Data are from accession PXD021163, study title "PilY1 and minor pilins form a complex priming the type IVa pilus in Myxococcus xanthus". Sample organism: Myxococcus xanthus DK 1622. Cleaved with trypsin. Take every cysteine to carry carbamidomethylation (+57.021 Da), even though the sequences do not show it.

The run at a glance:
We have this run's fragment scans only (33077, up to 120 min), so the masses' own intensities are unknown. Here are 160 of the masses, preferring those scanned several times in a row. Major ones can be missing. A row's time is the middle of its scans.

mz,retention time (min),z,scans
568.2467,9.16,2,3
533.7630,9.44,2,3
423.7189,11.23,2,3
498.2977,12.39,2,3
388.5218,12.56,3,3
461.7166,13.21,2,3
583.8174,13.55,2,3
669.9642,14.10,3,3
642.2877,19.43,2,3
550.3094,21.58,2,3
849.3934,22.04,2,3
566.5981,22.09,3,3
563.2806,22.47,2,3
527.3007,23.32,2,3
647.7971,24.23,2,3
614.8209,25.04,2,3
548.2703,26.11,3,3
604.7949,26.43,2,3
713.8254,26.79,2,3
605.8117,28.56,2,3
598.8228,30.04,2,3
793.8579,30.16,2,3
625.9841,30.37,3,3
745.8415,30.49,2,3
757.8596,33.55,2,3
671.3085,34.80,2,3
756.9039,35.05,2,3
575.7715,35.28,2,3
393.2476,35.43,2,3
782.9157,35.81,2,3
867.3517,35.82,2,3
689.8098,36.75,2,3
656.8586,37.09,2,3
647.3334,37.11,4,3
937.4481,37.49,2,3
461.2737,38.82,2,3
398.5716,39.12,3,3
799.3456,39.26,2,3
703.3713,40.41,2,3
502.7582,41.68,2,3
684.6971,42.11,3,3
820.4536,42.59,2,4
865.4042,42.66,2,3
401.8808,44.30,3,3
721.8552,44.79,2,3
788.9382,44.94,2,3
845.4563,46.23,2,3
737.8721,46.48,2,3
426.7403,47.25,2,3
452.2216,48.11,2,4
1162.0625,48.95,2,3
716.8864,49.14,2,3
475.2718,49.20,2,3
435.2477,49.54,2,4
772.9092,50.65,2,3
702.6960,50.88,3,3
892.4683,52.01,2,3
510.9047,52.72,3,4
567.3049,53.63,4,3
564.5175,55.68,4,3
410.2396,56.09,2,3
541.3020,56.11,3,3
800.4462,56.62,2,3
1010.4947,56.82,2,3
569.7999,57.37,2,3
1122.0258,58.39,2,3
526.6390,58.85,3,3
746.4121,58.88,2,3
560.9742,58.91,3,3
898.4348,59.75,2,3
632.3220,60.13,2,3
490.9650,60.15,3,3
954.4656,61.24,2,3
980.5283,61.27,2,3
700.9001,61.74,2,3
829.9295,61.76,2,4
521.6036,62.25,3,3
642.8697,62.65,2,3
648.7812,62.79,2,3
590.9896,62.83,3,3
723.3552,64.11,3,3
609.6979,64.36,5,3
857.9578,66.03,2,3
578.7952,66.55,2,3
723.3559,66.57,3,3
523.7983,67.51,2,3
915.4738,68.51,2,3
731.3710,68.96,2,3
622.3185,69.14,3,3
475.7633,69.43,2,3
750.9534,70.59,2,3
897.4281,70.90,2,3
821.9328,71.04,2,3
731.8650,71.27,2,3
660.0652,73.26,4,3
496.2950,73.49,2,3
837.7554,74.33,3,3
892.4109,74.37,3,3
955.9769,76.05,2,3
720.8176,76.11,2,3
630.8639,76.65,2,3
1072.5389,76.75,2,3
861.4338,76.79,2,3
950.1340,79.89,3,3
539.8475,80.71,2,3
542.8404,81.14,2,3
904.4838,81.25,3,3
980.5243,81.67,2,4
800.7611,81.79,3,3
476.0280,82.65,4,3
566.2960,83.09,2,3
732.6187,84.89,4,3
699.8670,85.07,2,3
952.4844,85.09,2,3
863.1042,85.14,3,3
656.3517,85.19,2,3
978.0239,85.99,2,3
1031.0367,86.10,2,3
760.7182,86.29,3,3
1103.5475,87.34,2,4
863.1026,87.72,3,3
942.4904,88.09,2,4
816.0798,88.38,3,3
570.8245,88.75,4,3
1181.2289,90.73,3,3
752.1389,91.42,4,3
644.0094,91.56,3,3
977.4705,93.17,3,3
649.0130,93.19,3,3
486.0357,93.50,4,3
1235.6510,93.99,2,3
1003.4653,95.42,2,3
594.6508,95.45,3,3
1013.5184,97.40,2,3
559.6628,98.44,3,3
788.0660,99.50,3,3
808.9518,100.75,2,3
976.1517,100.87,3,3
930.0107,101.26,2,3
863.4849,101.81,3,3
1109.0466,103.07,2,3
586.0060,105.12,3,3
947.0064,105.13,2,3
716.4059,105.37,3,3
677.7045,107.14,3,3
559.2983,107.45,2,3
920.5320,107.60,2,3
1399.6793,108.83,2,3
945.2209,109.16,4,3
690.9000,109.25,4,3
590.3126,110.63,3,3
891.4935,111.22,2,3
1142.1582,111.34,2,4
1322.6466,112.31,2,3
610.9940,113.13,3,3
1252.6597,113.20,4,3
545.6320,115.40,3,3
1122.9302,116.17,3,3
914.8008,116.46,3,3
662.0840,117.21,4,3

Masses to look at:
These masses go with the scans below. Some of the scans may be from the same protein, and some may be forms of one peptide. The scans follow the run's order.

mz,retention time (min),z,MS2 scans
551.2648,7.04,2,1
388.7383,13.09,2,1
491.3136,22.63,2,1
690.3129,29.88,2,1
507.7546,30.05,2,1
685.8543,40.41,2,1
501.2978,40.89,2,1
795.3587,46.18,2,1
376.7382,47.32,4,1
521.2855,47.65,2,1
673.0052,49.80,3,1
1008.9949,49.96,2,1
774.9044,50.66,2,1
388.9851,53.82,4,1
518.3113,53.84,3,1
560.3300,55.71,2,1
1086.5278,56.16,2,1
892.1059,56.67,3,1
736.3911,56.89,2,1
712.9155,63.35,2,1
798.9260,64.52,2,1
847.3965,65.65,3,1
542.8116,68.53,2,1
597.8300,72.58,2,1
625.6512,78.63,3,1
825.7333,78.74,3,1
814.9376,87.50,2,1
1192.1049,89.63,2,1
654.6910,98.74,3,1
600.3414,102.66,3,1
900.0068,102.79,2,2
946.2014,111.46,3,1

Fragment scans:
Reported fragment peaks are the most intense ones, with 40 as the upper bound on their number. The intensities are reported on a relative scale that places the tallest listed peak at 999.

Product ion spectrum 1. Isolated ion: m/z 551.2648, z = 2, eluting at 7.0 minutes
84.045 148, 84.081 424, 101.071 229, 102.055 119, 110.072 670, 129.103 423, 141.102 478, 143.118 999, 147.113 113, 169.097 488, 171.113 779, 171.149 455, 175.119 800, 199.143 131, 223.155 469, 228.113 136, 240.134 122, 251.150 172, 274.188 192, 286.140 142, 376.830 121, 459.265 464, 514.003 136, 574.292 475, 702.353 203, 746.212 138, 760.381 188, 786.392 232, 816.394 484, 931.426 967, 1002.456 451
Sequence: VADNQDNAVR
Estimated confidence: fairly high, 90%
Protein: Bacterial Ig-like domain (Group 1)/fibronectin type III domain protein (MXAN_5837, Q1D049)
Identified fragments:
143.118 → a2
931.426 → y8
175.119 → y1
171.113 → b2
816.394 → y7
574.292 → y5
459.265 → y4
1002.456 → y9
101.071 → Q immonium
702.353 → y6
274.188 → y2
84.045 → Q-NH3 immonium
286.140 → b3

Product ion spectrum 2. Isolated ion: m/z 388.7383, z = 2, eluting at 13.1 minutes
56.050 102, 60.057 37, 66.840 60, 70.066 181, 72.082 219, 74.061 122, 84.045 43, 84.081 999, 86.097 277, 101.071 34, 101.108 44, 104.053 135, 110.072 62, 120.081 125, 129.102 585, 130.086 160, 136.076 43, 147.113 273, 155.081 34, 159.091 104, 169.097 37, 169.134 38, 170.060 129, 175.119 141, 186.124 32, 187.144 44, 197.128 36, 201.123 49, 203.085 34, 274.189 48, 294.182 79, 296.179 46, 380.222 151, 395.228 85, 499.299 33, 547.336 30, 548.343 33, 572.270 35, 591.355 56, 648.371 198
Sequence: KGPVTFK
Estimated confidence: high, 99%
Protein: NADH dehydrogenase I, L subunit (MXAN_1082, Q1DDD1)
Identified fragments:
84.081 → K-NH3 immonium
129.102 → y1-H2O
147.113 → y1
72.082 → V immonium
648.371 → y6
70.066 → P immonium
130.086 → y1-NH3
380.222 → precursor-NH3++
120.081 → F immonium
74.061 → T immonium
395.228 → y3
294.182 → y2
591.355 → y5
296.179 → y5++
101.108 → a1
169.097 → b2-NH3
186.124 → b2

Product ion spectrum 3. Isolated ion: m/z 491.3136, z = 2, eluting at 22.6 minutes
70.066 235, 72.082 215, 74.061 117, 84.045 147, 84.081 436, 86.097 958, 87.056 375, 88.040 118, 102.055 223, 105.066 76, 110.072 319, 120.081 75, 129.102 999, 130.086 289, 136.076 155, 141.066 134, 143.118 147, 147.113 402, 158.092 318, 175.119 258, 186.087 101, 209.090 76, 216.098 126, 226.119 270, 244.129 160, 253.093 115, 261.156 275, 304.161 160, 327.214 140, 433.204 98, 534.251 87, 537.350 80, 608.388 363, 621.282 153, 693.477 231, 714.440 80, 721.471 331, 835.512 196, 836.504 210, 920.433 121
Sequence: AVRPLALNK
Estimated confidence: high, 99%
Protein: NADH dehydrogenase I, L subunit (MXAN_1082, Q1DDD1)
Identified fragments:
129.102 → y1-H2O
86.097 → L/I immonium
84.081 → K-NH3 immonium
147.113 → y1
87.056 → N immonium
608.388 → b6
721.471 → b7
130.086 → y1-NH3
261.156 → y2
70.066 → P immonium
693.477 → a7
72.082 → V immonium
835.512 → b8
244.129 → y2-NH3
143.118 → a2
327.214 → b3
537.350 → b5
Likely interfering peptide: NAIDHGLESTEER [z=3] - y1 175.119, b2 186.087, y2 304.161, y3 433.204, y4 534.251, y5 621.282, y8 920.433

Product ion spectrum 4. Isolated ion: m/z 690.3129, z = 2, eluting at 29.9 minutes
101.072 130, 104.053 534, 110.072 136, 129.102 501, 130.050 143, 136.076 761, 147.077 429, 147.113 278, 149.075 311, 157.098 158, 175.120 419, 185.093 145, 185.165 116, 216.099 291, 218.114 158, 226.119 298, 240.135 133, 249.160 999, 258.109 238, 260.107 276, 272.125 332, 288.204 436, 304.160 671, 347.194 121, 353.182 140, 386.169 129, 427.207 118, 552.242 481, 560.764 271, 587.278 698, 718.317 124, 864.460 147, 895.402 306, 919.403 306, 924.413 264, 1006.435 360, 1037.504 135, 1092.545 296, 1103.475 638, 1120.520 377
Sequence: YLPSNSMPADER
Estimated confidence: fairly high, 90%
Protein: RNA polymerase sigma factor (sigE, Q1D016)
Identified fragments:
249.160 → a2
136.076 → Y immonium
587.278 → y5
304.160 → y2
1103.475 → y10
104.053 → M immonium
552.242 → y10++
175.120 → y1
1006.435 → y9
919.403 → y8
157.098 → int PS-CO
185.093 → int PS
386.169 → int PSNS
718.317 → y6

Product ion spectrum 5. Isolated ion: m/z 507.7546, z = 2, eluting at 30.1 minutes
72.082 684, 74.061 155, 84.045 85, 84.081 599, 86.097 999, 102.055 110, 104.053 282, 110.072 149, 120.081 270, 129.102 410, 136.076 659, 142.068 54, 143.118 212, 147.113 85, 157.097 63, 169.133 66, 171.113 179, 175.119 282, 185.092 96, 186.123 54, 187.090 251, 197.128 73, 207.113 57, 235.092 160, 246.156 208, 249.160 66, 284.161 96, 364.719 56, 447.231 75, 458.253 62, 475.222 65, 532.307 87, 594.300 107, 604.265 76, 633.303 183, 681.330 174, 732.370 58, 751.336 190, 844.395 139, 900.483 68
Sequence: VAYSFSANR
Estimated confidence: high, 99%
Protein: Uncharacterized protein (MXAN_0656, Q1DEJ9)
Identified fragments:
72.082 → V immonium
136.076 → Y immonium
175.119 → y1
120.081 → F immonium
143.118 → a2
171.113 → b2
681.330 → y6
844.395 → y7
594.300 → y5
447.231 → y4

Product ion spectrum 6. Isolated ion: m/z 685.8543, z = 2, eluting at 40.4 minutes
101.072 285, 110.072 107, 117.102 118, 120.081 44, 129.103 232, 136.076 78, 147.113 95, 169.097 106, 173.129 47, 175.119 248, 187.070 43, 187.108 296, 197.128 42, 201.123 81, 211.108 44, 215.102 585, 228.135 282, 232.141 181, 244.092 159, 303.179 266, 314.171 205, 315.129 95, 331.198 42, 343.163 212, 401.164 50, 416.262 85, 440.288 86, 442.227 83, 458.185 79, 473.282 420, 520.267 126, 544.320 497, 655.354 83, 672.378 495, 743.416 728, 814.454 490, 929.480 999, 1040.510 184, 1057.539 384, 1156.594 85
Sequence: VDVQDAAQAGLAGR
Estimated confidence: high, 99%
Protein: Bacterial Ig-like domain (Group 1)/fibronectin type III domain protein (MXAN_5837, Q1D049)
Identified fragments:
929.480 → y10
743.416 → y8
215.102 → b2
544.320 → y6
672.378 → y7
814.454 → y9
473.282 → y5
1057.539 → y11
187.108 → a2
101.072 → Q immonium
228.135 → int VQ
303.179 → y3
175.119 → y1
343.163 → int DVQ
314.171 → b3
1040.510 → y11-NH3
232.141 → y2
244.092 → int QD
520.267 → y11-H2O++
315.129 → int QDA
416.262 → y4
442.227 → b4
655.354 → y7-NH3
458.185 → int DVQD
187.070 → int DA

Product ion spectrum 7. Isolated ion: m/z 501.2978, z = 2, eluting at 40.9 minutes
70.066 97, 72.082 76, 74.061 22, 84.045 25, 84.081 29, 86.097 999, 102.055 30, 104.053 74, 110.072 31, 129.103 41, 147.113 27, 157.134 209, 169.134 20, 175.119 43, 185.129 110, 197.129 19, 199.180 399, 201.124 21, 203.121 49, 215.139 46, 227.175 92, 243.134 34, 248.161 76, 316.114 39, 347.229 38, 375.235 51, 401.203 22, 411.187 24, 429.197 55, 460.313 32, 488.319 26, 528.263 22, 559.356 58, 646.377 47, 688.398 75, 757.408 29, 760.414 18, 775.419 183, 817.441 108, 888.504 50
Sequence: IIEADLVTK
Estimated confidence: high, 99%
Protein: Response regulator FrzZ (frzZ, Q1D4V4)
Identified fragments:
86.097 → L/I immonium
199.180 → a2
775.419 → y7
227.175 → b2
72.082 → V immonium
248.161 → y2
429.197 → int IEAD
888.504 → y8
646.377 → y6
215.139 → int IE-CO
129.103 → y1-H2O
316.114 → int EAD
347.229 → y3
243.134 → int IE
460.313 → y4
102.055 → E immonium
84.081 → K-NH3 immonium
757.408 → y7-H2O
147.113 → y1
84.045 → E-H2O immonium
74.061 → T immonium
201.124 → int VT
Likely interfering peptide: ALEEALTVR [z=2] - y1 175.119, b2 185.129, y3 375.235, y4 488.319, y5 559.356, y6 688.398, y7 817.441

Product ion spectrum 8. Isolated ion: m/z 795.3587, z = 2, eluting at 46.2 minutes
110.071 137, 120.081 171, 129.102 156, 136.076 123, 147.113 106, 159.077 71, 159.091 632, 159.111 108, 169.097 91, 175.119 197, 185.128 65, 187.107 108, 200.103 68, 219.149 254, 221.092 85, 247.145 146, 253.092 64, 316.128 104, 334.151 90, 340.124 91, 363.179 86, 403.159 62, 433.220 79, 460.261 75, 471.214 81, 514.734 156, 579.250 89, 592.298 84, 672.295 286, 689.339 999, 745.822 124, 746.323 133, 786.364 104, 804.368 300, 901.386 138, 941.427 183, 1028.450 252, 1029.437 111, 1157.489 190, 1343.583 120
Sequence: VFWESHDPTQGMR
Estimated confidence: high, 99%
Protein: Peptide methionine sulfoxide reductase MsrA (msrA, Q1CWQ0)
Identified fragments:
689.339 → y6
159.091 → W immonium
804.368 → y7
672.295 → y11++
219.149 → a2
1028.450 → y9
175.119 → y1
1157.489 → y10
941.427 → y8
120.081 → F immonium
514.734 → y9++
247.145 → b2
901.386 → b7
110.071 → H immonium
746.323 → y12++ 13C
745.822 → y12++
1343.583 → y11
786.364 → b6
316.128 → int WE
340.124 → int SHD
579.250 → y10++
363.179 → y3
592.298 → y5
471.214 → y8++
433.220 → b3
253.092 → int HD
403.159 → int WES

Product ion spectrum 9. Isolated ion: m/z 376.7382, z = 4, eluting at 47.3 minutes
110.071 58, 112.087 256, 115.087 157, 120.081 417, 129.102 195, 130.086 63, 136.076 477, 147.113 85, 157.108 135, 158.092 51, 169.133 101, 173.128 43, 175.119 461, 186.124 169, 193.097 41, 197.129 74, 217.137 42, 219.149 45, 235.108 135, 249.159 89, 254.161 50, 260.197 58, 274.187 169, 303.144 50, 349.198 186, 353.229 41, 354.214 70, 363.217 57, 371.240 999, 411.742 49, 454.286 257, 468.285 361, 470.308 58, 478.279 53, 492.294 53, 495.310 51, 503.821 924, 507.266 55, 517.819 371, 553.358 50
Sequence: RPMLARPLVVPVR
Estimated confidence: high, 99%
Protein: Uncharacterized protein (MXAN_0656, Q1DEJ9)
Identified fragments:
371.240 → y3
175.119 → y1
517.819 → b9++
468.285 → b8++
112.087 → R-NH3 immonium
274.187 → y2
186.124 → y3++
157.108 → y1-H2O
169.133 → int VP-CO
197.129 → int VP
354.214 → y3-NH3
470.308 → y4
363.217 → b6++
158.092 → y1-NH3
254.161 → b2
411.742 → b7++
353.229 → y3-H2O

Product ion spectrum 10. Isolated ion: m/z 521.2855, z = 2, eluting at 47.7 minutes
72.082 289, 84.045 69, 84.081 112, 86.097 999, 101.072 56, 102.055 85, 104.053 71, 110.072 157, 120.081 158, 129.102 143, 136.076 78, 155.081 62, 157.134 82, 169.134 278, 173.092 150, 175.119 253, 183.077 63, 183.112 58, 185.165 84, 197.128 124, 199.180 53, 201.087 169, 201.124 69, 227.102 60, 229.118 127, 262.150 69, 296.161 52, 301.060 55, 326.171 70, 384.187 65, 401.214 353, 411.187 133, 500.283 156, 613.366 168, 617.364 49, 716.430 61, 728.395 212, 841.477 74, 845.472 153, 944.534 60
Sequence: EALDLVPER
Estimated confidence: fairly high, 90%
Protein: PilZ domain-containing protein (MXAN_0029, Q1DGB1)
Identified fragments:
86.097 → L/I immonium
401.214 → y3
72.082 → V immonium
169.134 → int VP-CO
175.119 → y1
728.395 → y6
201.087 → b2
613.366 → y5
500.283 → y4
173.092 → a2
411.187 → b4-H2O
229.118 → int LD
197.128 → int VP
102.055 → a1
841.477 → y7
326.171 → int VPE
201.124 → int LD-CO
84.045 → E-H2O immonium
384.187 → y3-NH3
183.077 → b2-H2O
227.102 → int PE
296.161 → b3-H2O

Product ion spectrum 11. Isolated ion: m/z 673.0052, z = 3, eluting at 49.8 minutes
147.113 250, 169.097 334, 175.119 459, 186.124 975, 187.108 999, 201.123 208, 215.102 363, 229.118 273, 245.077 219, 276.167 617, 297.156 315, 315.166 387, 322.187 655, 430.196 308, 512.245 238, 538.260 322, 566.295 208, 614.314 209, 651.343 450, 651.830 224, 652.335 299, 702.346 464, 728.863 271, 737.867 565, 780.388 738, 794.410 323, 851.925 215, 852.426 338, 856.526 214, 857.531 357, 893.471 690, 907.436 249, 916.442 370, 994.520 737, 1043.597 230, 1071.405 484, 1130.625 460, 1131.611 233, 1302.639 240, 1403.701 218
Sequence: GKEDLATGGGHTLELSEFR
Estimated confidence: high, 99%
Protein: Uncharacterized protein (MXAN_3761, Q1D5Y0)
Identified fragments:
186.124 → b2
780.388 → y6
994.520 → y8
893.471 → y7
322.187 → y2
737.867 → y14++
702.346 → y13++
175.119 → y1
651.343 → y5
315.166 → b3
916.442 → y17++
852.426 → y16++ 13C
169.097 → b2-NH3
794.410 → y15++
538.260 → y4
297.156 → b3-H2O
430.196 → b4
652.335 → y12++ 13C
229.118 → int DL
728.863 → y14-H2O++
907.436 → y17-H2O++
1302.639 → y12
512.245 → b11++
651.830 → y12++
245.077 → int ED
1403.701 → y13
851.925 → y16++
614.314 → b6
566.295 → y9++
201.123 → int LS

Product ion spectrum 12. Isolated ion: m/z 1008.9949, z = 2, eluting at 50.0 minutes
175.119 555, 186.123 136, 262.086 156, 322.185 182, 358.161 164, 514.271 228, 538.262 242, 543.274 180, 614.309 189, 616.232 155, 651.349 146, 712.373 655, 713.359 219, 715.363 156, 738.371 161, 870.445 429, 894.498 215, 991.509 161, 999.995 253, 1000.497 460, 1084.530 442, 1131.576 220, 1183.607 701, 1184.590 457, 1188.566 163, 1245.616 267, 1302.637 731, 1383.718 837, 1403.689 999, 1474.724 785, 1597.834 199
Same neutral mass as scan 11, in a different charge state and at about the same time. Shared peaks include that scan's b2, b6, y1, y2, y4, y5, y12 and y13.
Sequence: GKEDLATGGGHTLELSEFR
Estimated confidence: fairly high, 90%
Protein: Uncharacterized protein (MXAN_3761, Q1D5Y0)
Identified fragments:
1403.689 → y13
1474.724 → y14
1302.637 → y12
175.119 → y1
1000.497 → precursor-NH3++
1245.616 → y11
999.995 → precursor-H2O++
538.262 → y4
1131.576 → y9
614.309 → b6
322.185 → y2
543.274 → b5
358.161 → int EDL
715.363 → b7
651.349 → y5
186.123 → b2

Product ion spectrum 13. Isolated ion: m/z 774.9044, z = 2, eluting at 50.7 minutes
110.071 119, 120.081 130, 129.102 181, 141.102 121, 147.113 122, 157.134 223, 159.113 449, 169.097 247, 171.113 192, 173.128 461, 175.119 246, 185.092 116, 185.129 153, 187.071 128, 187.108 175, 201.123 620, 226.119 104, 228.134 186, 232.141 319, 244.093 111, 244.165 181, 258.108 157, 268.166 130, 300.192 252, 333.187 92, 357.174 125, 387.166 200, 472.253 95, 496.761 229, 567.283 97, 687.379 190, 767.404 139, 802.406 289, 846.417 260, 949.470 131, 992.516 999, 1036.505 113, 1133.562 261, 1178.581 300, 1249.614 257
Sequence: SIVAGEPQSFTVSAR
Estimated confidence: high, 99%
Protein: Bacterial Ig-like domain (Group 1)/fibronectin type III domain protein (MXAN_5837, Q1D049)
Identified fragments:
992.516 → y9
201.123 → b2
173.128 → a2
159.113 → int VS-CO
1178.581 → y11
1249.614 → y12
300.192 → b3
169.097 → int VS-H2O
175.119 → y1
496.761 → y9++
171.113 → int VA
228.134 → int VAG
187.108 → int VS
258.108 → int AGE
767.404 → y7
120.081 → F immonium
187.071 → int GE
357.174 → int VAGE
226.119 → int PQ
333.187 → y3

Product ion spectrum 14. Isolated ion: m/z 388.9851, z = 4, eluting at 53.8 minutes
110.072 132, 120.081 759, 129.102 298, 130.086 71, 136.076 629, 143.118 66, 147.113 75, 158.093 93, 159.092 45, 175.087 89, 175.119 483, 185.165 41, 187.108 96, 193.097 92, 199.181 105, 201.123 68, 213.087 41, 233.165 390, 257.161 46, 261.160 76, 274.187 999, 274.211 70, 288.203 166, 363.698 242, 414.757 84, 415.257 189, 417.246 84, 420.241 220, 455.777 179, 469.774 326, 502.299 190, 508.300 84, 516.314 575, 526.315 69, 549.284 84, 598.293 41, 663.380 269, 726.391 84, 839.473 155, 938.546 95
Sequence: KQTRPDLVLLDVR
Estimated confidence: high, 99%
Protein: Response regulator FrzZ (frzZ, Q1D4V4)
Identified fragments:
274.187 → y2
120.081 → b2-H2O++
175.119 → y1
469.774 → b8++
363.698 → b6++
420.241 → b7++
502.299 → y4
839.473 → b7
938.546 → b8
158.093 → y1-NH3
726.391 → b6
526.315 → b9++
257.161 → b2
213.087 → int PD

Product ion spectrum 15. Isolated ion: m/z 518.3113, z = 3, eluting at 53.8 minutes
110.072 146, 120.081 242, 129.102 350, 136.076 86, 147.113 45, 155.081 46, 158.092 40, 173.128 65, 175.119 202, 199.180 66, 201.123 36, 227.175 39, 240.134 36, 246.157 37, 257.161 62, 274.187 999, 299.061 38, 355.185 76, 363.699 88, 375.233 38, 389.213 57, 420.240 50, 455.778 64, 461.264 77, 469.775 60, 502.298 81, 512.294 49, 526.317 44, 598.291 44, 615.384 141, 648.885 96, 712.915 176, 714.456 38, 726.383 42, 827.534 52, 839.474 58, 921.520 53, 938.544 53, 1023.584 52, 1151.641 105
The same neutral mass as scan 14, at another charge and at about the same time. The peaks in common include scan 14's b7, b7++, b8, b8++, b9++, y1, y2 and y4.
Sequence: KQTRPDLVLLDVR
Estimated confidence: high, 99%
Protein: Response regulator FrzZ (frzZ, Q1D4V4)
Identified fragments:
274.187 → y2
120.081 → b2-H2O++
175.119 → y1
712.915 → y12++
615.384 → y5
648.885 → y11++
363.699 → b6++
502.298 → y4
461.264 → b8-NH3++
355.185 → b6-NH3++
199.180 → int LL-CO
257.161 → b2
469.775 → b8++
839.474 → b7
389.213 → y3
921.520 → b8-NH3
938.544 → b8
827.534 → y7
420.240 → b7++
526.317 → b9++
726.383 → b6
158.092 → y1-NH3
227.175 → int LL
714.456 → y6
240.134 → b2-NH3

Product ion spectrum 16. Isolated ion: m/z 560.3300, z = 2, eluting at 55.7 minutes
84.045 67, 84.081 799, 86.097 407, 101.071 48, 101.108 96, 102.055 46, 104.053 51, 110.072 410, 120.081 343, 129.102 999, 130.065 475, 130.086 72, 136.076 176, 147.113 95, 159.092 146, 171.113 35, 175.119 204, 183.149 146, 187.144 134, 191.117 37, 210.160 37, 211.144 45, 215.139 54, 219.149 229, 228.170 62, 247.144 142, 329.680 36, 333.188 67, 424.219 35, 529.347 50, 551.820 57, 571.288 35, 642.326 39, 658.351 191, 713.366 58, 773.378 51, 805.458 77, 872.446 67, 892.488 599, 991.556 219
Sequence: KVSFEQLLR
Estimated confidence: high, 99%
Protein: Peptide methionine sulfoxide reductase MsrA (msrA, Q1CWQ0)
Identified fragments:
84.081 → K-NH3 immonium
892.488 → y7
86.097 → L/I immonium
120.081 → F immonium
991.556 → y8
175.119 → y1
101.108 → a1
805.458 → y6
84.045 → E-H2O immonium
228.170 → b2
551.820 → precursor-NH3++
529.347 → y4
101.071 → Q immonium
102.055 → E immonium
211.144 → b2-NH3
210.160 → b2-H2O

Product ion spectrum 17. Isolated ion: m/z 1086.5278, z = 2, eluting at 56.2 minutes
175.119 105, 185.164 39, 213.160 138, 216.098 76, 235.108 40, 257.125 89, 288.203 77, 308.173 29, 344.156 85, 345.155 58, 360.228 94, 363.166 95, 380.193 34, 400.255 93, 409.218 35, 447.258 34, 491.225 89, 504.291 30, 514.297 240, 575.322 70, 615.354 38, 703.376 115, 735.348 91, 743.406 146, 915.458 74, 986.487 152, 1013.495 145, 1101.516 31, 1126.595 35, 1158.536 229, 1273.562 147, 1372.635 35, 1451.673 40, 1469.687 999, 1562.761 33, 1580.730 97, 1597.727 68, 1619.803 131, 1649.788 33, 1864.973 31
Sequence: LVFSQQPVDGDAGDTQPELR
Estimated confidence: low, 50%
Not ruled out: LVFSQQPVDGDAGDTQPEIR, low, 50%
The I/L forms fit the peaks equally well.
Protein: Bacterial Ig-like domain (Group 1)/fibronectin type III domain protein (MXAN_5837, Q1D049)
Identified fragments for the leading candidate:
1469.687 → y14
514.297 → y4
1158.536 → y11
986.487 → y9
1273.562 → y12
743.406 → y6
213.160 → b2
703.376 → b6
175.119 → y1
1580.730 → y15-NH3
363.166 → int FSQ
360.228 → b3
735.348 → y14++
257.125 → int QQ
491.225 → int FSQQ
344.156 → int SQQ
288.203 → y2
216.098 → int SQ
915.458 → y8
575.322 → b5
345.155 → int FSQ-H2O
235.108 → int FS
1451.673 → y14-H2O
185.164 → a2
1372.635 → y13
447.258 → b4
1101.516 → y10

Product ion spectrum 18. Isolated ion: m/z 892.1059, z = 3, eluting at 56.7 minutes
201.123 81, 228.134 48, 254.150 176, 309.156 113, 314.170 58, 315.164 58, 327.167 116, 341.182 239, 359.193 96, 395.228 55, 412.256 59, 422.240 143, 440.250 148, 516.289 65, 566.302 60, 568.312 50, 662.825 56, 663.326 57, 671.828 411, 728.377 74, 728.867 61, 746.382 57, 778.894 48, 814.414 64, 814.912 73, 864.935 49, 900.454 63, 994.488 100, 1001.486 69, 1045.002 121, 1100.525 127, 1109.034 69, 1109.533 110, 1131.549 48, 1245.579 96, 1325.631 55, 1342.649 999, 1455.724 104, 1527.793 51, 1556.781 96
Sequence: GTLSVQSSDATATLPGGHTFTEVNAGR
Estimated confidence: high, 99%
Protein: Bacterial Ig-like domain (Group 1)/fibronectin type III domain protein (MXAN_5837, Q1D049)
Identified fragments:
1342.649 → y13
671.828 → y13++
341.182 → b4-H2O
254.150 → b3-H2O
440.250 → b5-H2O
1100.525 → b12-H2O
1045.002 → y21++
1109.533 → y22++ 13C
1455.724 → y14
994.488 → y9
1556.781 → y15
359.193 → b4
201.123 → int LS
728.377 → y14++
814.912 → y16++ 13C
1001.486 → y20++
1109.034 → y22++
516.289 → y5
814.414 → y16++
900.454 → y18++
315.164 → int SVQ
746.382 → y7
663.326 → y13-H2O++ 13C
662.825 → y13-H2O++
1325.631 → y13-NH3
568.312 → b6-H2O
864.935 → y17++
778.894 → y15++
1131.549 → y10
228.134 → int VQ

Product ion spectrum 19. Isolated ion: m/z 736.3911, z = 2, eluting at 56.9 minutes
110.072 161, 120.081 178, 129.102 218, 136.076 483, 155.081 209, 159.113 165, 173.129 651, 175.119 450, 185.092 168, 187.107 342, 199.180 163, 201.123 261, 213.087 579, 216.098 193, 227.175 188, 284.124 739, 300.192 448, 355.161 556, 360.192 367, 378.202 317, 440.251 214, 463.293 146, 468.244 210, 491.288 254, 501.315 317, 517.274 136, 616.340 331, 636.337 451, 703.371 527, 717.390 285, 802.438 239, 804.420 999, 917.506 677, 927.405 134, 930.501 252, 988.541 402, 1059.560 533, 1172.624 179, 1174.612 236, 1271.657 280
Sequence: SLPDAALSTVQVDR
Estimated confidence: high, 99%
Protein: Bacterial Ig-like domain (Group 1)/fibronectin type III domain protein (MXAN_5837, Q1D049)
Identified fragments:
804.420 → y7
284.124 → int PDA
917.506 → y8
173.129 → a2
213.087 → int PD
355.161 → int PDAA
636.337 → y12++
175.119 → y1
988.541 → y9
616.340 → y5
717.390 → y6
1271.657 → y12
201.123 → b2
1174.612 → y11
468.244 → int PDAAL
185.092 → int PD-CO
517.274 → y4

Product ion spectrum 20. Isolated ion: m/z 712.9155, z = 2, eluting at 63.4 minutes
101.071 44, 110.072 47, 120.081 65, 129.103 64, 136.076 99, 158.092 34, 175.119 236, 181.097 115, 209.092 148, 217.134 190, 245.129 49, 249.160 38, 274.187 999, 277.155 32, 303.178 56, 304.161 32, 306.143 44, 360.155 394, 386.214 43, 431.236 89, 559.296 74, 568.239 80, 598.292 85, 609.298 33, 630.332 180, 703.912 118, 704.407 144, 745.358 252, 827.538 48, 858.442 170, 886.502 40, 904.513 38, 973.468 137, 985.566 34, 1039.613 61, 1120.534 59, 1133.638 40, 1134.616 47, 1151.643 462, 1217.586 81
Relative to scan 14, the neutral mass is about 128.09 Da lighter. The peaks in common include scan 14's y1 and y2. Moved by the same mass: that scan's b6 to 598.292 (b5 here).
Sequence: QTRPDLVLLDVR
Estimated confidence: fairly high, 90%
Protein: Response regulator FrzZ (frzZ, Q1D4V4)
Identified fragments:
274.187 → y2
1151.643 → b10
175.119 → y1
704.407 → precursor-NH3++
703.912 → precursor-H2O++
598.292 → b5
1039.613 → y9
827.538 → y7
1134.616 → b10-NH3
101.071 → a1
386.214 → b3
1133.638 → b10-H2O
158.092 → y1-NH3

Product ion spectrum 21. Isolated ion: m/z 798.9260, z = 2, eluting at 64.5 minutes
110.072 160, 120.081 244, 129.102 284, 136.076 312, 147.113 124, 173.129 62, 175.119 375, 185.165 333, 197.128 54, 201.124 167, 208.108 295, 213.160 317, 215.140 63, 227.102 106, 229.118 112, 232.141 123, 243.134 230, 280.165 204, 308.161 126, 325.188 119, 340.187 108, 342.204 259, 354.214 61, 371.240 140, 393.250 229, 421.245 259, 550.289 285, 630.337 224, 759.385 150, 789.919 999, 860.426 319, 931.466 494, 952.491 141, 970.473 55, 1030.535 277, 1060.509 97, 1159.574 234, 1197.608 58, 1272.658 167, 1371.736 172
Sequence: QPVLEVATEGMAPVR
Estimated confidence: high, 99%
Protein: PilZ domain-containing protein (MXAN_0029, Q1DGB1)
Identified fragments:
789.919 → precursor-H2O++
931.466 → y9
175.119 → y1
185.165 → int VL-CO
860.426 → y8
213.160 → int VL
208.108 → b2-H2O
550.289 → b5-NH3
1030.535 → y10
421.245 → b4-NH3
342.204 → int VLE
1159.574 → y11
243.134 → int LE
630.337 → y6
1371.736 → y13
201.124 → int EV-CO
1272.658 → y12
759.385 → y7
371.240 → y3
308.161 → b3-NH3
325.188 → b3
229.118 → int EV
215.140 → int LE-CO
354.214 → y3-NH3
197.128 → int PV

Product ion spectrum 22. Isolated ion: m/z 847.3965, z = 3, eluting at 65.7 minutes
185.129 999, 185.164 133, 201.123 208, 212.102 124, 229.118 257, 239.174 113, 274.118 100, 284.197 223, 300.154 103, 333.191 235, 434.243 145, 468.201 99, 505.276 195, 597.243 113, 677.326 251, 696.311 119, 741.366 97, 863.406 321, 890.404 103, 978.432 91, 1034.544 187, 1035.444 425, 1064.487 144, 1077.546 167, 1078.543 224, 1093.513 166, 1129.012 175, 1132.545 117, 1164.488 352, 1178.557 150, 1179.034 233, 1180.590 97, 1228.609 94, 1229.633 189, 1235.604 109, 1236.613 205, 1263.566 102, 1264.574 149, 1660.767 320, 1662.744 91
Sequence: ALVEAQMHPATQVEGDWGDATWK
Estimated confidence: fairly high, 90%
Protein: PilZ domain-containing protein (MXAN_0029, Q1DGB1)
Identified fragments:
185.129 → b2
1035.444 → y9
1164.488 → y10
863.406 → y7
1660.767 → y15
229.118 → int VE
677.326 → y6
333.191 → y2
284.197 → b3
201.123 → int VE-CO
505.276 → y4
1129.012 → y20++
1178.557 → y21++
1264.574 → y11 13C
434.243 → y3
1064.487 → y19++
696.311 → y12++
1132.545 → b11-NH3
300.154 → int VEA
890.404 → y16-H2O++
1263.566 → y11
468.201 → int AQMH
978.432 → y8

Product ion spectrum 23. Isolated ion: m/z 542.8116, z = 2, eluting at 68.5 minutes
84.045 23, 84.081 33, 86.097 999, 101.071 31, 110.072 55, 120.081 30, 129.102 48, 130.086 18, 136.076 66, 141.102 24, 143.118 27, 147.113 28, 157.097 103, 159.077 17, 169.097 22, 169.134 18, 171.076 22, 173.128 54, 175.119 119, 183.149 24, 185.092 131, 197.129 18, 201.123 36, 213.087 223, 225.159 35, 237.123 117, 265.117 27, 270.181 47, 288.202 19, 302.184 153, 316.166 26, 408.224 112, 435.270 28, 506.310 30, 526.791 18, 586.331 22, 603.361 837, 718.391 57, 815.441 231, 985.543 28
Sequence: VGLPDPAFIR
Estimated confidence: high, 99%
Protein: NADH dehydrogenase I, L subunit (MXAN_1082, Q1DDD1)
Identified fragments:
86.097 → L/I immonium
603.361 → y5
815.441 → y7
213.087 → int PD
302.184 → y5++
185.092 → int PD-CO
175.119 → y1
408.224 → y7++
157.097 → b2
718.391 → y6
129.102 → a2
270.181 → b3
120.081 → F immonium
506.310 → y4
435.270 → y3
985.543 → y9
316.166 → int PAF
141.102 → int PA-CO
169.097 → int PA
586.331 → y5-NH3
288.202 → y2

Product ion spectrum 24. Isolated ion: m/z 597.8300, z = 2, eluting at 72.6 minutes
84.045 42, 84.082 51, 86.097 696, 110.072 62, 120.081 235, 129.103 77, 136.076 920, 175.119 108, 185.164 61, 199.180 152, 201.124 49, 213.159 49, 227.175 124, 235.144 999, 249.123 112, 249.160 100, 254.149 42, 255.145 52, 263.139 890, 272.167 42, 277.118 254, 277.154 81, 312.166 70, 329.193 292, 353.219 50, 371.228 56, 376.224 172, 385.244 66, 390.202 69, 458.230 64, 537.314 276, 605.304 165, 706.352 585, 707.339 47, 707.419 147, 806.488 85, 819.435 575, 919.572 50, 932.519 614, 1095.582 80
Sequence: VYLLTFEGPR
Estimated confidence: high, 99%
Protein: NADH dehydrogenase I, L subunit (MXAN_1082, Q1DDD1)
Identified fragments:
235.144 → a2
136.076 → Y immonium
263.139 → b2
86.097 → L/I immonium
932.519 → y8
706.352 → y6
819.435 → y7
329.193 → y3
120.081 → F immonium
376.224 → b3
605.304 → y5
199.180 → int LL-CO
227.175 → int LL
249.123 → int TF
175.119 → y1
249.160 → int YL-CO
277.154 → int YL
1095.582 → y9
312.166 → y3-NH3
255.145 → y2-NH3
84.045 → E-H2O immonium
Likely interfering peptide: FELVGIPPAPR [z=2] - b2 277.118, b3 390.202, y5 537.314, y7 707.419, y8 806.488, y9 919.572

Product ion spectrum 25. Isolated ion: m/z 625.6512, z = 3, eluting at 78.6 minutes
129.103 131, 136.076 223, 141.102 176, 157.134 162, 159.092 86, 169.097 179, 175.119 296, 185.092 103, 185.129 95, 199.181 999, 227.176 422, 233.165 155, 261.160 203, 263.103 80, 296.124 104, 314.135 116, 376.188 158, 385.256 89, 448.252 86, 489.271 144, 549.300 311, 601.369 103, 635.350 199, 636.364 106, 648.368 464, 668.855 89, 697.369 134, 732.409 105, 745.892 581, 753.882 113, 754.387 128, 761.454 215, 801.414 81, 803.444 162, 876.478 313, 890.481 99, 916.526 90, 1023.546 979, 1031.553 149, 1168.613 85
Sequence: APSEPGPAHDLAMALLER
Estimated confidence: high, 99%
Protein: Conserved domain protein (MXAN_4194, Q1D4Q4)
Identified fragments:
745.892 → y14++
175.119 → y1
169.097 → b2
141.102 → a2
803.444 → y7
1031.553 → y9
697.369 → y13++
314.135 → int PSE
732.409 → y6
296.124 → int PSE-H2O
601.369 → y5
916.526 → y8
668.855 → y12++
1168.613 → y10
801.414 → y15-H2O++
Likely interfering peptide: IIFDIVTSSVR [z=2] - b2 227.176, y4 448.252, b4 489.271, y5 549.300, y6 648.368, y7 761.454, y8 876.478, y9 1023.546

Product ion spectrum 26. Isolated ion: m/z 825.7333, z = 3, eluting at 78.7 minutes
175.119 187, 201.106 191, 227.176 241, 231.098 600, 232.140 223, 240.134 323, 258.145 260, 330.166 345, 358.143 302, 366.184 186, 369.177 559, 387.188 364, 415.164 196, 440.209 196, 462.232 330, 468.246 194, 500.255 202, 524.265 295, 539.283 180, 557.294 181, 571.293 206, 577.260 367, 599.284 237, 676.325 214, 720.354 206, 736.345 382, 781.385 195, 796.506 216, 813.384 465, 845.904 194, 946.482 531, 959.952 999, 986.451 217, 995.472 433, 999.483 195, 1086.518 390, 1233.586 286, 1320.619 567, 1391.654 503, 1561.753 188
Sequence: GVTEVAPMEGLASFSSVHVDTEGR
Estimated confidence: high, 99%
Protein: Bacterial Ig-like domain (Group 1)/fibronectin type III domain protein (MXAN_5837, Q1D049)
Identified fragments:
959.952 → y18++
231.098 → int TE
1320.619 → y12
369.177 → b4-H2O
1391.654 → y13
813.384 → y7
995.472 → y19++
1086.518 → y10
577.260 → y5
387.188 → b4
330.166 → int VTE
462.232 → y4
240.134 → b3-H2O
358.143 → int PME
1233.586 → y11
258.145 → b3
599.284 → int PMEGLA
232.140 → y2
676.325 → y6
415.164 → int PMEG
999.483 → y9
781.385 → y15++
468.246 → b5-H2O
845.904 → y16++
1561.753 → y15
175.119 → y1
557.294 → b6
539.283 → b6-H2O

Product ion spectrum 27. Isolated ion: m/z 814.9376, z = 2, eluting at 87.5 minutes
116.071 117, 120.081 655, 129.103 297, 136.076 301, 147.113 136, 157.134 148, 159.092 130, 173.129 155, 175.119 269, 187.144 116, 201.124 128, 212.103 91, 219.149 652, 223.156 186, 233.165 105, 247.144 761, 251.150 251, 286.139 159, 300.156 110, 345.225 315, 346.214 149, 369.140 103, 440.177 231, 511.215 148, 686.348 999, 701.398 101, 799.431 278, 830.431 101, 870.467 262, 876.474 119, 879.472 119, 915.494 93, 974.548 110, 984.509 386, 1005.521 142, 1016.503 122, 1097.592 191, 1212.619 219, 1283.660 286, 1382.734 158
Sequence: FVVADLNALPEDLGR
Estimated confidence: high, 99%
Protein: Methyltransferase domain-containing protein (MXAN_2333, Q1D9X0)
Identified fragments:
686.348 → y6
247.144 → b2
120.081 → F immonium
219.149 → a2
984.509 → y9
345.225 → y3
1283.660 → y12
799.431 → y7
175.119 → y1
870.467 → y8
1212.619 → y11
1097.592 → y10
286.139 → int VAD
1382.734 → y13
346.214 → b3
300.156 → int ADL

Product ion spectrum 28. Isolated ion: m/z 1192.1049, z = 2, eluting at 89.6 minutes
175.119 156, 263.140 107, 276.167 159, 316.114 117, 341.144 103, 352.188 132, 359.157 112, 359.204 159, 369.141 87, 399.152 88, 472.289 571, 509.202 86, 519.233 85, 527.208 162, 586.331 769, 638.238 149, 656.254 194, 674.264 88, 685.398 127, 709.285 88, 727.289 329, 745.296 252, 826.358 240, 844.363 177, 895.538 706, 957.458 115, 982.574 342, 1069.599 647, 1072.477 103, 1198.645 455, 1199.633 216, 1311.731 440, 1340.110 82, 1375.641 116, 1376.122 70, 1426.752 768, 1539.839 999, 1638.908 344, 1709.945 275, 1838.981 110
Sequence: EDAAGTEAVLDLESSPLVNPVTR
Estimated confidence: high, 99%
Protein: Uncharacterized protein (MXAN_3761, Q1D5Y0)
Identified fragments:
1539.839 → y14
586.331 → y5
1426.752 → y13
895.538 → y8
1069.599 → y10
472.289 → y4
1198.645 → y11
1311.731 → y12
1638.908 → y15
982.574 → y9
727.289 → b8-H2O
1709.945 → y16
745.296 → b8
826.358 → b9-H2O
656.254 → b7-H2O
844.363 → b9
527.208 → b6-H2O
276.167 → y2
175.119 → y1
685.398 → y6
316.114 → b3
957.458 → b10
359.157 → int AGTE
1838.981 → y17
1072.477 → b11
674.264 → b7
369.141 → b4-H2O

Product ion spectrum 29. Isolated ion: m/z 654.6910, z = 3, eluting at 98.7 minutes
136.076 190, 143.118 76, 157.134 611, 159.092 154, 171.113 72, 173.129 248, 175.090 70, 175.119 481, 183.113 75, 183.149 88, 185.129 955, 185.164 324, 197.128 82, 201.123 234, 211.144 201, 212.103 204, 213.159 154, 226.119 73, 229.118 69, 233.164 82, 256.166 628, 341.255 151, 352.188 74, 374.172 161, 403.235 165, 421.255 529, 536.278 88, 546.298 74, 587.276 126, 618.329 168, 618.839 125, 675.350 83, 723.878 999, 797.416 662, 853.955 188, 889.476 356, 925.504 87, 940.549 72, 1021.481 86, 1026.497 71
Sequence: LAAIFPNPFGIERDFVR
Estimated confidence: high, 99%
Protein: NADH dehydrogenase I, L subunit (MXAN_1082, Q1DDD1)
Identified fragments:
723.878 → y12++
185.129 → b2
797.416 → y13++
256.166 → b3
157.134 → a2
421.255 → y3
175.119 → y1
889.476 → y15++
212.103 → int PN
853.955 → y14++
618.329 → y10++
403.235 → int AAIF
536.278 → y4
675.350 → y11++
143.118 → int GI-CO
171.113 → int GI

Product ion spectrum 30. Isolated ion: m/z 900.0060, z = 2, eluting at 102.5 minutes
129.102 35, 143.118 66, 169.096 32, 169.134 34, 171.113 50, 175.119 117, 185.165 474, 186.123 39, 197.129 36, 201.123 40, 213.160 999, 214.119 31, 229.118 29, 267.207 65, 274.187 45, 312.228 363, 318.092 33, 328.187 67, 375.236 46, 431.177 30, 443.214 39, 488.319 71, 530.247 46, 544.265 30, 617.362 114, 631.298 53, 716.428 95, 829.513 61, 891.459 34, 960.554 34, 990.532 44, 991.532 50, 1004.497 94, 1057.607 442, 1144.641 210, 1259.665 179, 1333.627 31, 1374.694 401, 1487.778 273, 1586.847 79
Sequence: VLVIDDSPMLVELTVR
Estimated confidence: high, 99%
Protein: Response regulator FrzZ (frzZ, Q1D4V4)
Identified fragments:
213.160 → b2
185.165 → a2
1057.607 → y9
1374.694 → y12
312.228 → b3
1487.778 → y13
1144.641 → y10
1259.665 → y11
175.119 → y1
617.362 → y5
716.428 → y6
1586.847 → y14
488.319 → y4
328.187 → int VID
829.513 → y7
375.236 → y3
274.187 → y2
201.123 → int TV
443.214 → int VIDD
960.554 → y8
318.092 → int DDS
431.177 → int IDDS
229.118 → int ID

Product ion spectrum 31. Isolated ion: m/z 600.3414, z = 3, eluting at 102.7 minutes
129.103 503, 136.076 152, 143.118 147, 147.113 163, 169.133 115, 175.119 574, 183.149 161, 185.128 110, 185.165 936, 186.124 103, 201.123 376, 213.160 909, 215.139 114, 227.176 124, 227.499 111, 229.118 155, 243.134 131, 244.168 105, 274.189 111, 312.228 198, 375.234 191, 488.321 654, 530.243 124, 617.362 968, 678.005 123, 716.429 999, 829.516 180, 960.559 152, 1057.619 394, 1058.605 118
The same neutral mass as scan 30, in a different charge state and at about the same time. Recurring here: scan 30's y2, y3, y4, y5, y6, y7, y8 and y9.
Sequence: VLVIDDSPMLVELTVR
Estimated confidence: fairly high, 90%
Protein: Response regulator FrzZ (frzZ, Q1D4V4)
Identified fragments:
716.429 → y6
617.362 → y5
185.165 → a2
213.160 → b2
488.321 → y4
175.119 → y1
1057.619 → y9
201.123 → int TV
312.228 → b3
375.234 → y3
829.516 → y7
229.118 → int ID
960.559 → y8
243.134 → int EL
215.139 → int LT
274.189 → y2

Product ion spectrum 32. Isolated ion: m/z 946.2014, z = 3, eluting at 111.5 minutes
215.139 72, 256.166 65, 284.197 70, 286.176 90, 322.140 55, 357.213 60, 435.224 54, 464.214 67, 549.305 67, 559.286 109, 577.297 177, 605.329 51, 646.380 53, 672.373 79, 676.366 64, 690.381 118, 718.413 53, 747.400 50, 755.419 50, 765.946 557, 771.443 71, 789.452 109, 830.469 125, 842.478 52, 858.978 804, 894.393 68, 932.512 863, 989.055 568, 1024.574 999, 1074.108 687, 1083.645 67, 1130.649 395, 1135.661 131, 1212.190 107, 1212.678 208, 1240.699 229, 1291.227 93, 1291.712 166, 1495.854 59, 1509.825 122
Sequence: AALTGYLVALFGEPAARPQAAPVGAGLVR
Estimated confidence: fairly high, 90%
Protein: Uncharacterized protein (MXAN_3761, Q1D5Y0)
Identified fragments:
1024.574 → y21++
932.512 → y19++
858.978 → y18++
1074.108 → y22++
989.055 → y20++
765.946 → y16++
1130.649 → y23++
1240.699 → y25++
577.297 → b6
1135.661 → y12
830.469 → y17++
690.381 → b7
789.452 → b8
559.286 → b6-H2O
1212.190 → y24++
1291.227 → y26++
286.176 → int ALT
672.373 → b7-H2O
215.139 → int LT
771.443 → b8-H2O
284.197 → int LVA
549.305 → a6
256.166 → b3
357.213 → b4
322.140 → int TGY
435.224 → int LTGY
646.380 → y13++
842.478 → b9-H2O

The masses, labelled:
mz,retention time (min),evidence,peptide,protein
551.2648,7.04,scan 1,VADNQDNAVR,Bacterial Ig-like domain (Group 1)/fibronectin type III domain protein (Q1D049)
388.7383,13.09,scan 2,KGPVTFK,"NADH dehydrogenase I, L subunit (Q1DDD1)"
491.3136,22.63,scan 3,AVRPLALNK,"NADH dehydrogenase I, L subunit (Q1DDD1)"
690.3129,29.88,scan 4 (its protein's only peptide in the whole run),YLPSNSMPADER,sigE (rests on one peptide)
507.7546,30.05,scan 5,VAYSFSANR,Uncharacterized protein (Q1DEJ9)
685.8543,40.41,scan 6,VDVQDAAQAGLAGR,Bacterial Ig-like domain (Group 1)/fibronectin type III domain protein (Q1D049)
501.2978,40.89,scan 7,IIEADLVTK,frzZ
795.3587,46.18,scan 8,VFWESHDPTQGMR,msrA
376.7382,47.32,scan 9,RPMLARPLVVPVR,Uncharacterized protein (Q1DEJ9)
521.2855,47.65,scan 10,EALDLVPER,PilZ domain-containing protein (Q1DGB1)
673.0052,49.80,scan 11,GKEDLATGGGHTLELSEFR,Uncharacterized protein (Q1D5Y0)
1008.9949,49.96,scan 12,GKEDLATGGGHTLELSEFR,Uncharacterized protein (Q1D5Y0)
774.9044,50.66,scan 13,SIVAGEPQSFTVSAR,Bacterial Ig-like domain (Group 1)/fibronectin type III domain protein (Q1D049)
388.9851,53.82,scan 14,KQTRPDLVLLDVR,frzZ
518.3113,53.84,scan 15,KQTRPDLVLLDVR,frzZ
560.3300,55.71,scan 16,KVSFEQLLR,msrA
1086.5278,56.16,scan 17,LVFSQQPVDGDAGDTQPELR (I or L uncertain),Bacterial Ig-like domain (Group 1)/fibronectin type III domain protein (Q1D049)
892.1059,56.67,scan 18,GTLSVQSSDATATLPGGHTFTEVNAGR,Bacterial Ig-like domain (Group 1)/fibronectin type III domain protein (Q1D049)
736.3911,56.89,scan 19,SLPDAALSTVQVDR,Bacterial Ig-like domain (Group 1)/fibronectin type III domain protein (Q1D049)
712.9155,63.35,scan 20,QTRPDLVLLDVR,frzZ
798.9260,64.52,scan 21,QPVLEVATEGMAPVR,PilZ domain-containing protein (Q1DGB1)
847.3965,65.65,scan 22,ALVEAQMHPATQVEGDWGDATWK,PilZ domain-containing protein (Q1DGB1)
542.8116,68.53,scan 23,VGLPDPAFIR,"NADH dehydrogenase I, L subunit (Q1DDD1)"
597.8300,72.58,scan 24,VYLLTFEGPR,"NADH dehydrogenase I, L subunit (Q1DDD1)"
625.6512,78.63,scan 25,APSEPGPAHDLAMALLER,Conserved domain protein (Q1D4Q4)
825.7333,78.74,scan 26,GVTEVAPMEGLASFSSVHVDTEGR,Bacterial Ig-like domain (Group 1)/fibronectin type III domain protein (Q1D049)
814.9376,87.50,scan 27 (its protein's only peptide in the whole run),FVVADLNALPEDLGR,Methyltransferase domain-containing protein (Q1D9X0) (rests on one peptide)
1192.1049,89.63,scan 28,EDAAGTEAVLDLESSPLVNPVTR,Uncharacterized protein (Q1D5Y0)
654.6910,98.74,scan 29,LAAIFPNPFGIERDFVR,"NADH dehydrogenase I, L subunit (Q1DDD1)"
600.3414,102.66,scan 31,VLVIDDSPMLVELTVR,frzZ
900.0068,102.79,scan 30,VLVIDDSPMLVELTVR,frzZ
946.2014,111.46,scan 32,AALTGYLVALFGEPAARPQAAPVGAGLVR,Uncharacterized protein (Q1D5Y0)

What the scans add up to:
- Scans 1, 6, 13, 17, 18, 19 and 26: 7 peptides of Bacterial Ig-like domain (Group 1)/fibronectin type III domain protein (MXAN_5837, Q1D049). These scans cover residues 40-53, 289-315, 331-344, 408-431, 544-553, 569-588 and 982-996 of its 1854 residues.
- Scans 2, 3, 23, 24 and 29: 5 peptides of NADH dehydrogenase I, L subunit (MXAN_1082, Q1DDD1). These scans cover residues 68-84, 248-254, 514-523 and 631-649 of its 731 residues.
- Scans 5 and 9: 2 peptides of Uncharacterized protein (MXAN_0656, Q1DEJ9). These scans cover residues 147-155 and 203-215 of its 477 residues.
- Scans 7, 14, 15, 20, 30 and 31: 4 peptides of Response regulator FrzZ (frzZ, Q1D4V4). These scans cover residues 4-19, 182-190 and 210-222 of its 290 residues.
- Scans 8 and 16: 2 peptides of Peptide methionine sulfoxide reductase MsrA (msrA, Q1CWQ0). These scans cover residues 108-129 of its 218 residues.
- Scans 10, 21 and 22: 3 peptides of PilZ domain-containing protein (MXAN_0029, Q1DGB1). These scans cover residues 295-309, 343-365 and 547-555 of its 693 residues.
- Scans 11, 12, 28 and 32: 3 peptides of Uncharacterized protein (MXAN_3761, Q1D5Y0). These scans cover residues 16-38, 145-163 and 166-194 of its 288 residues.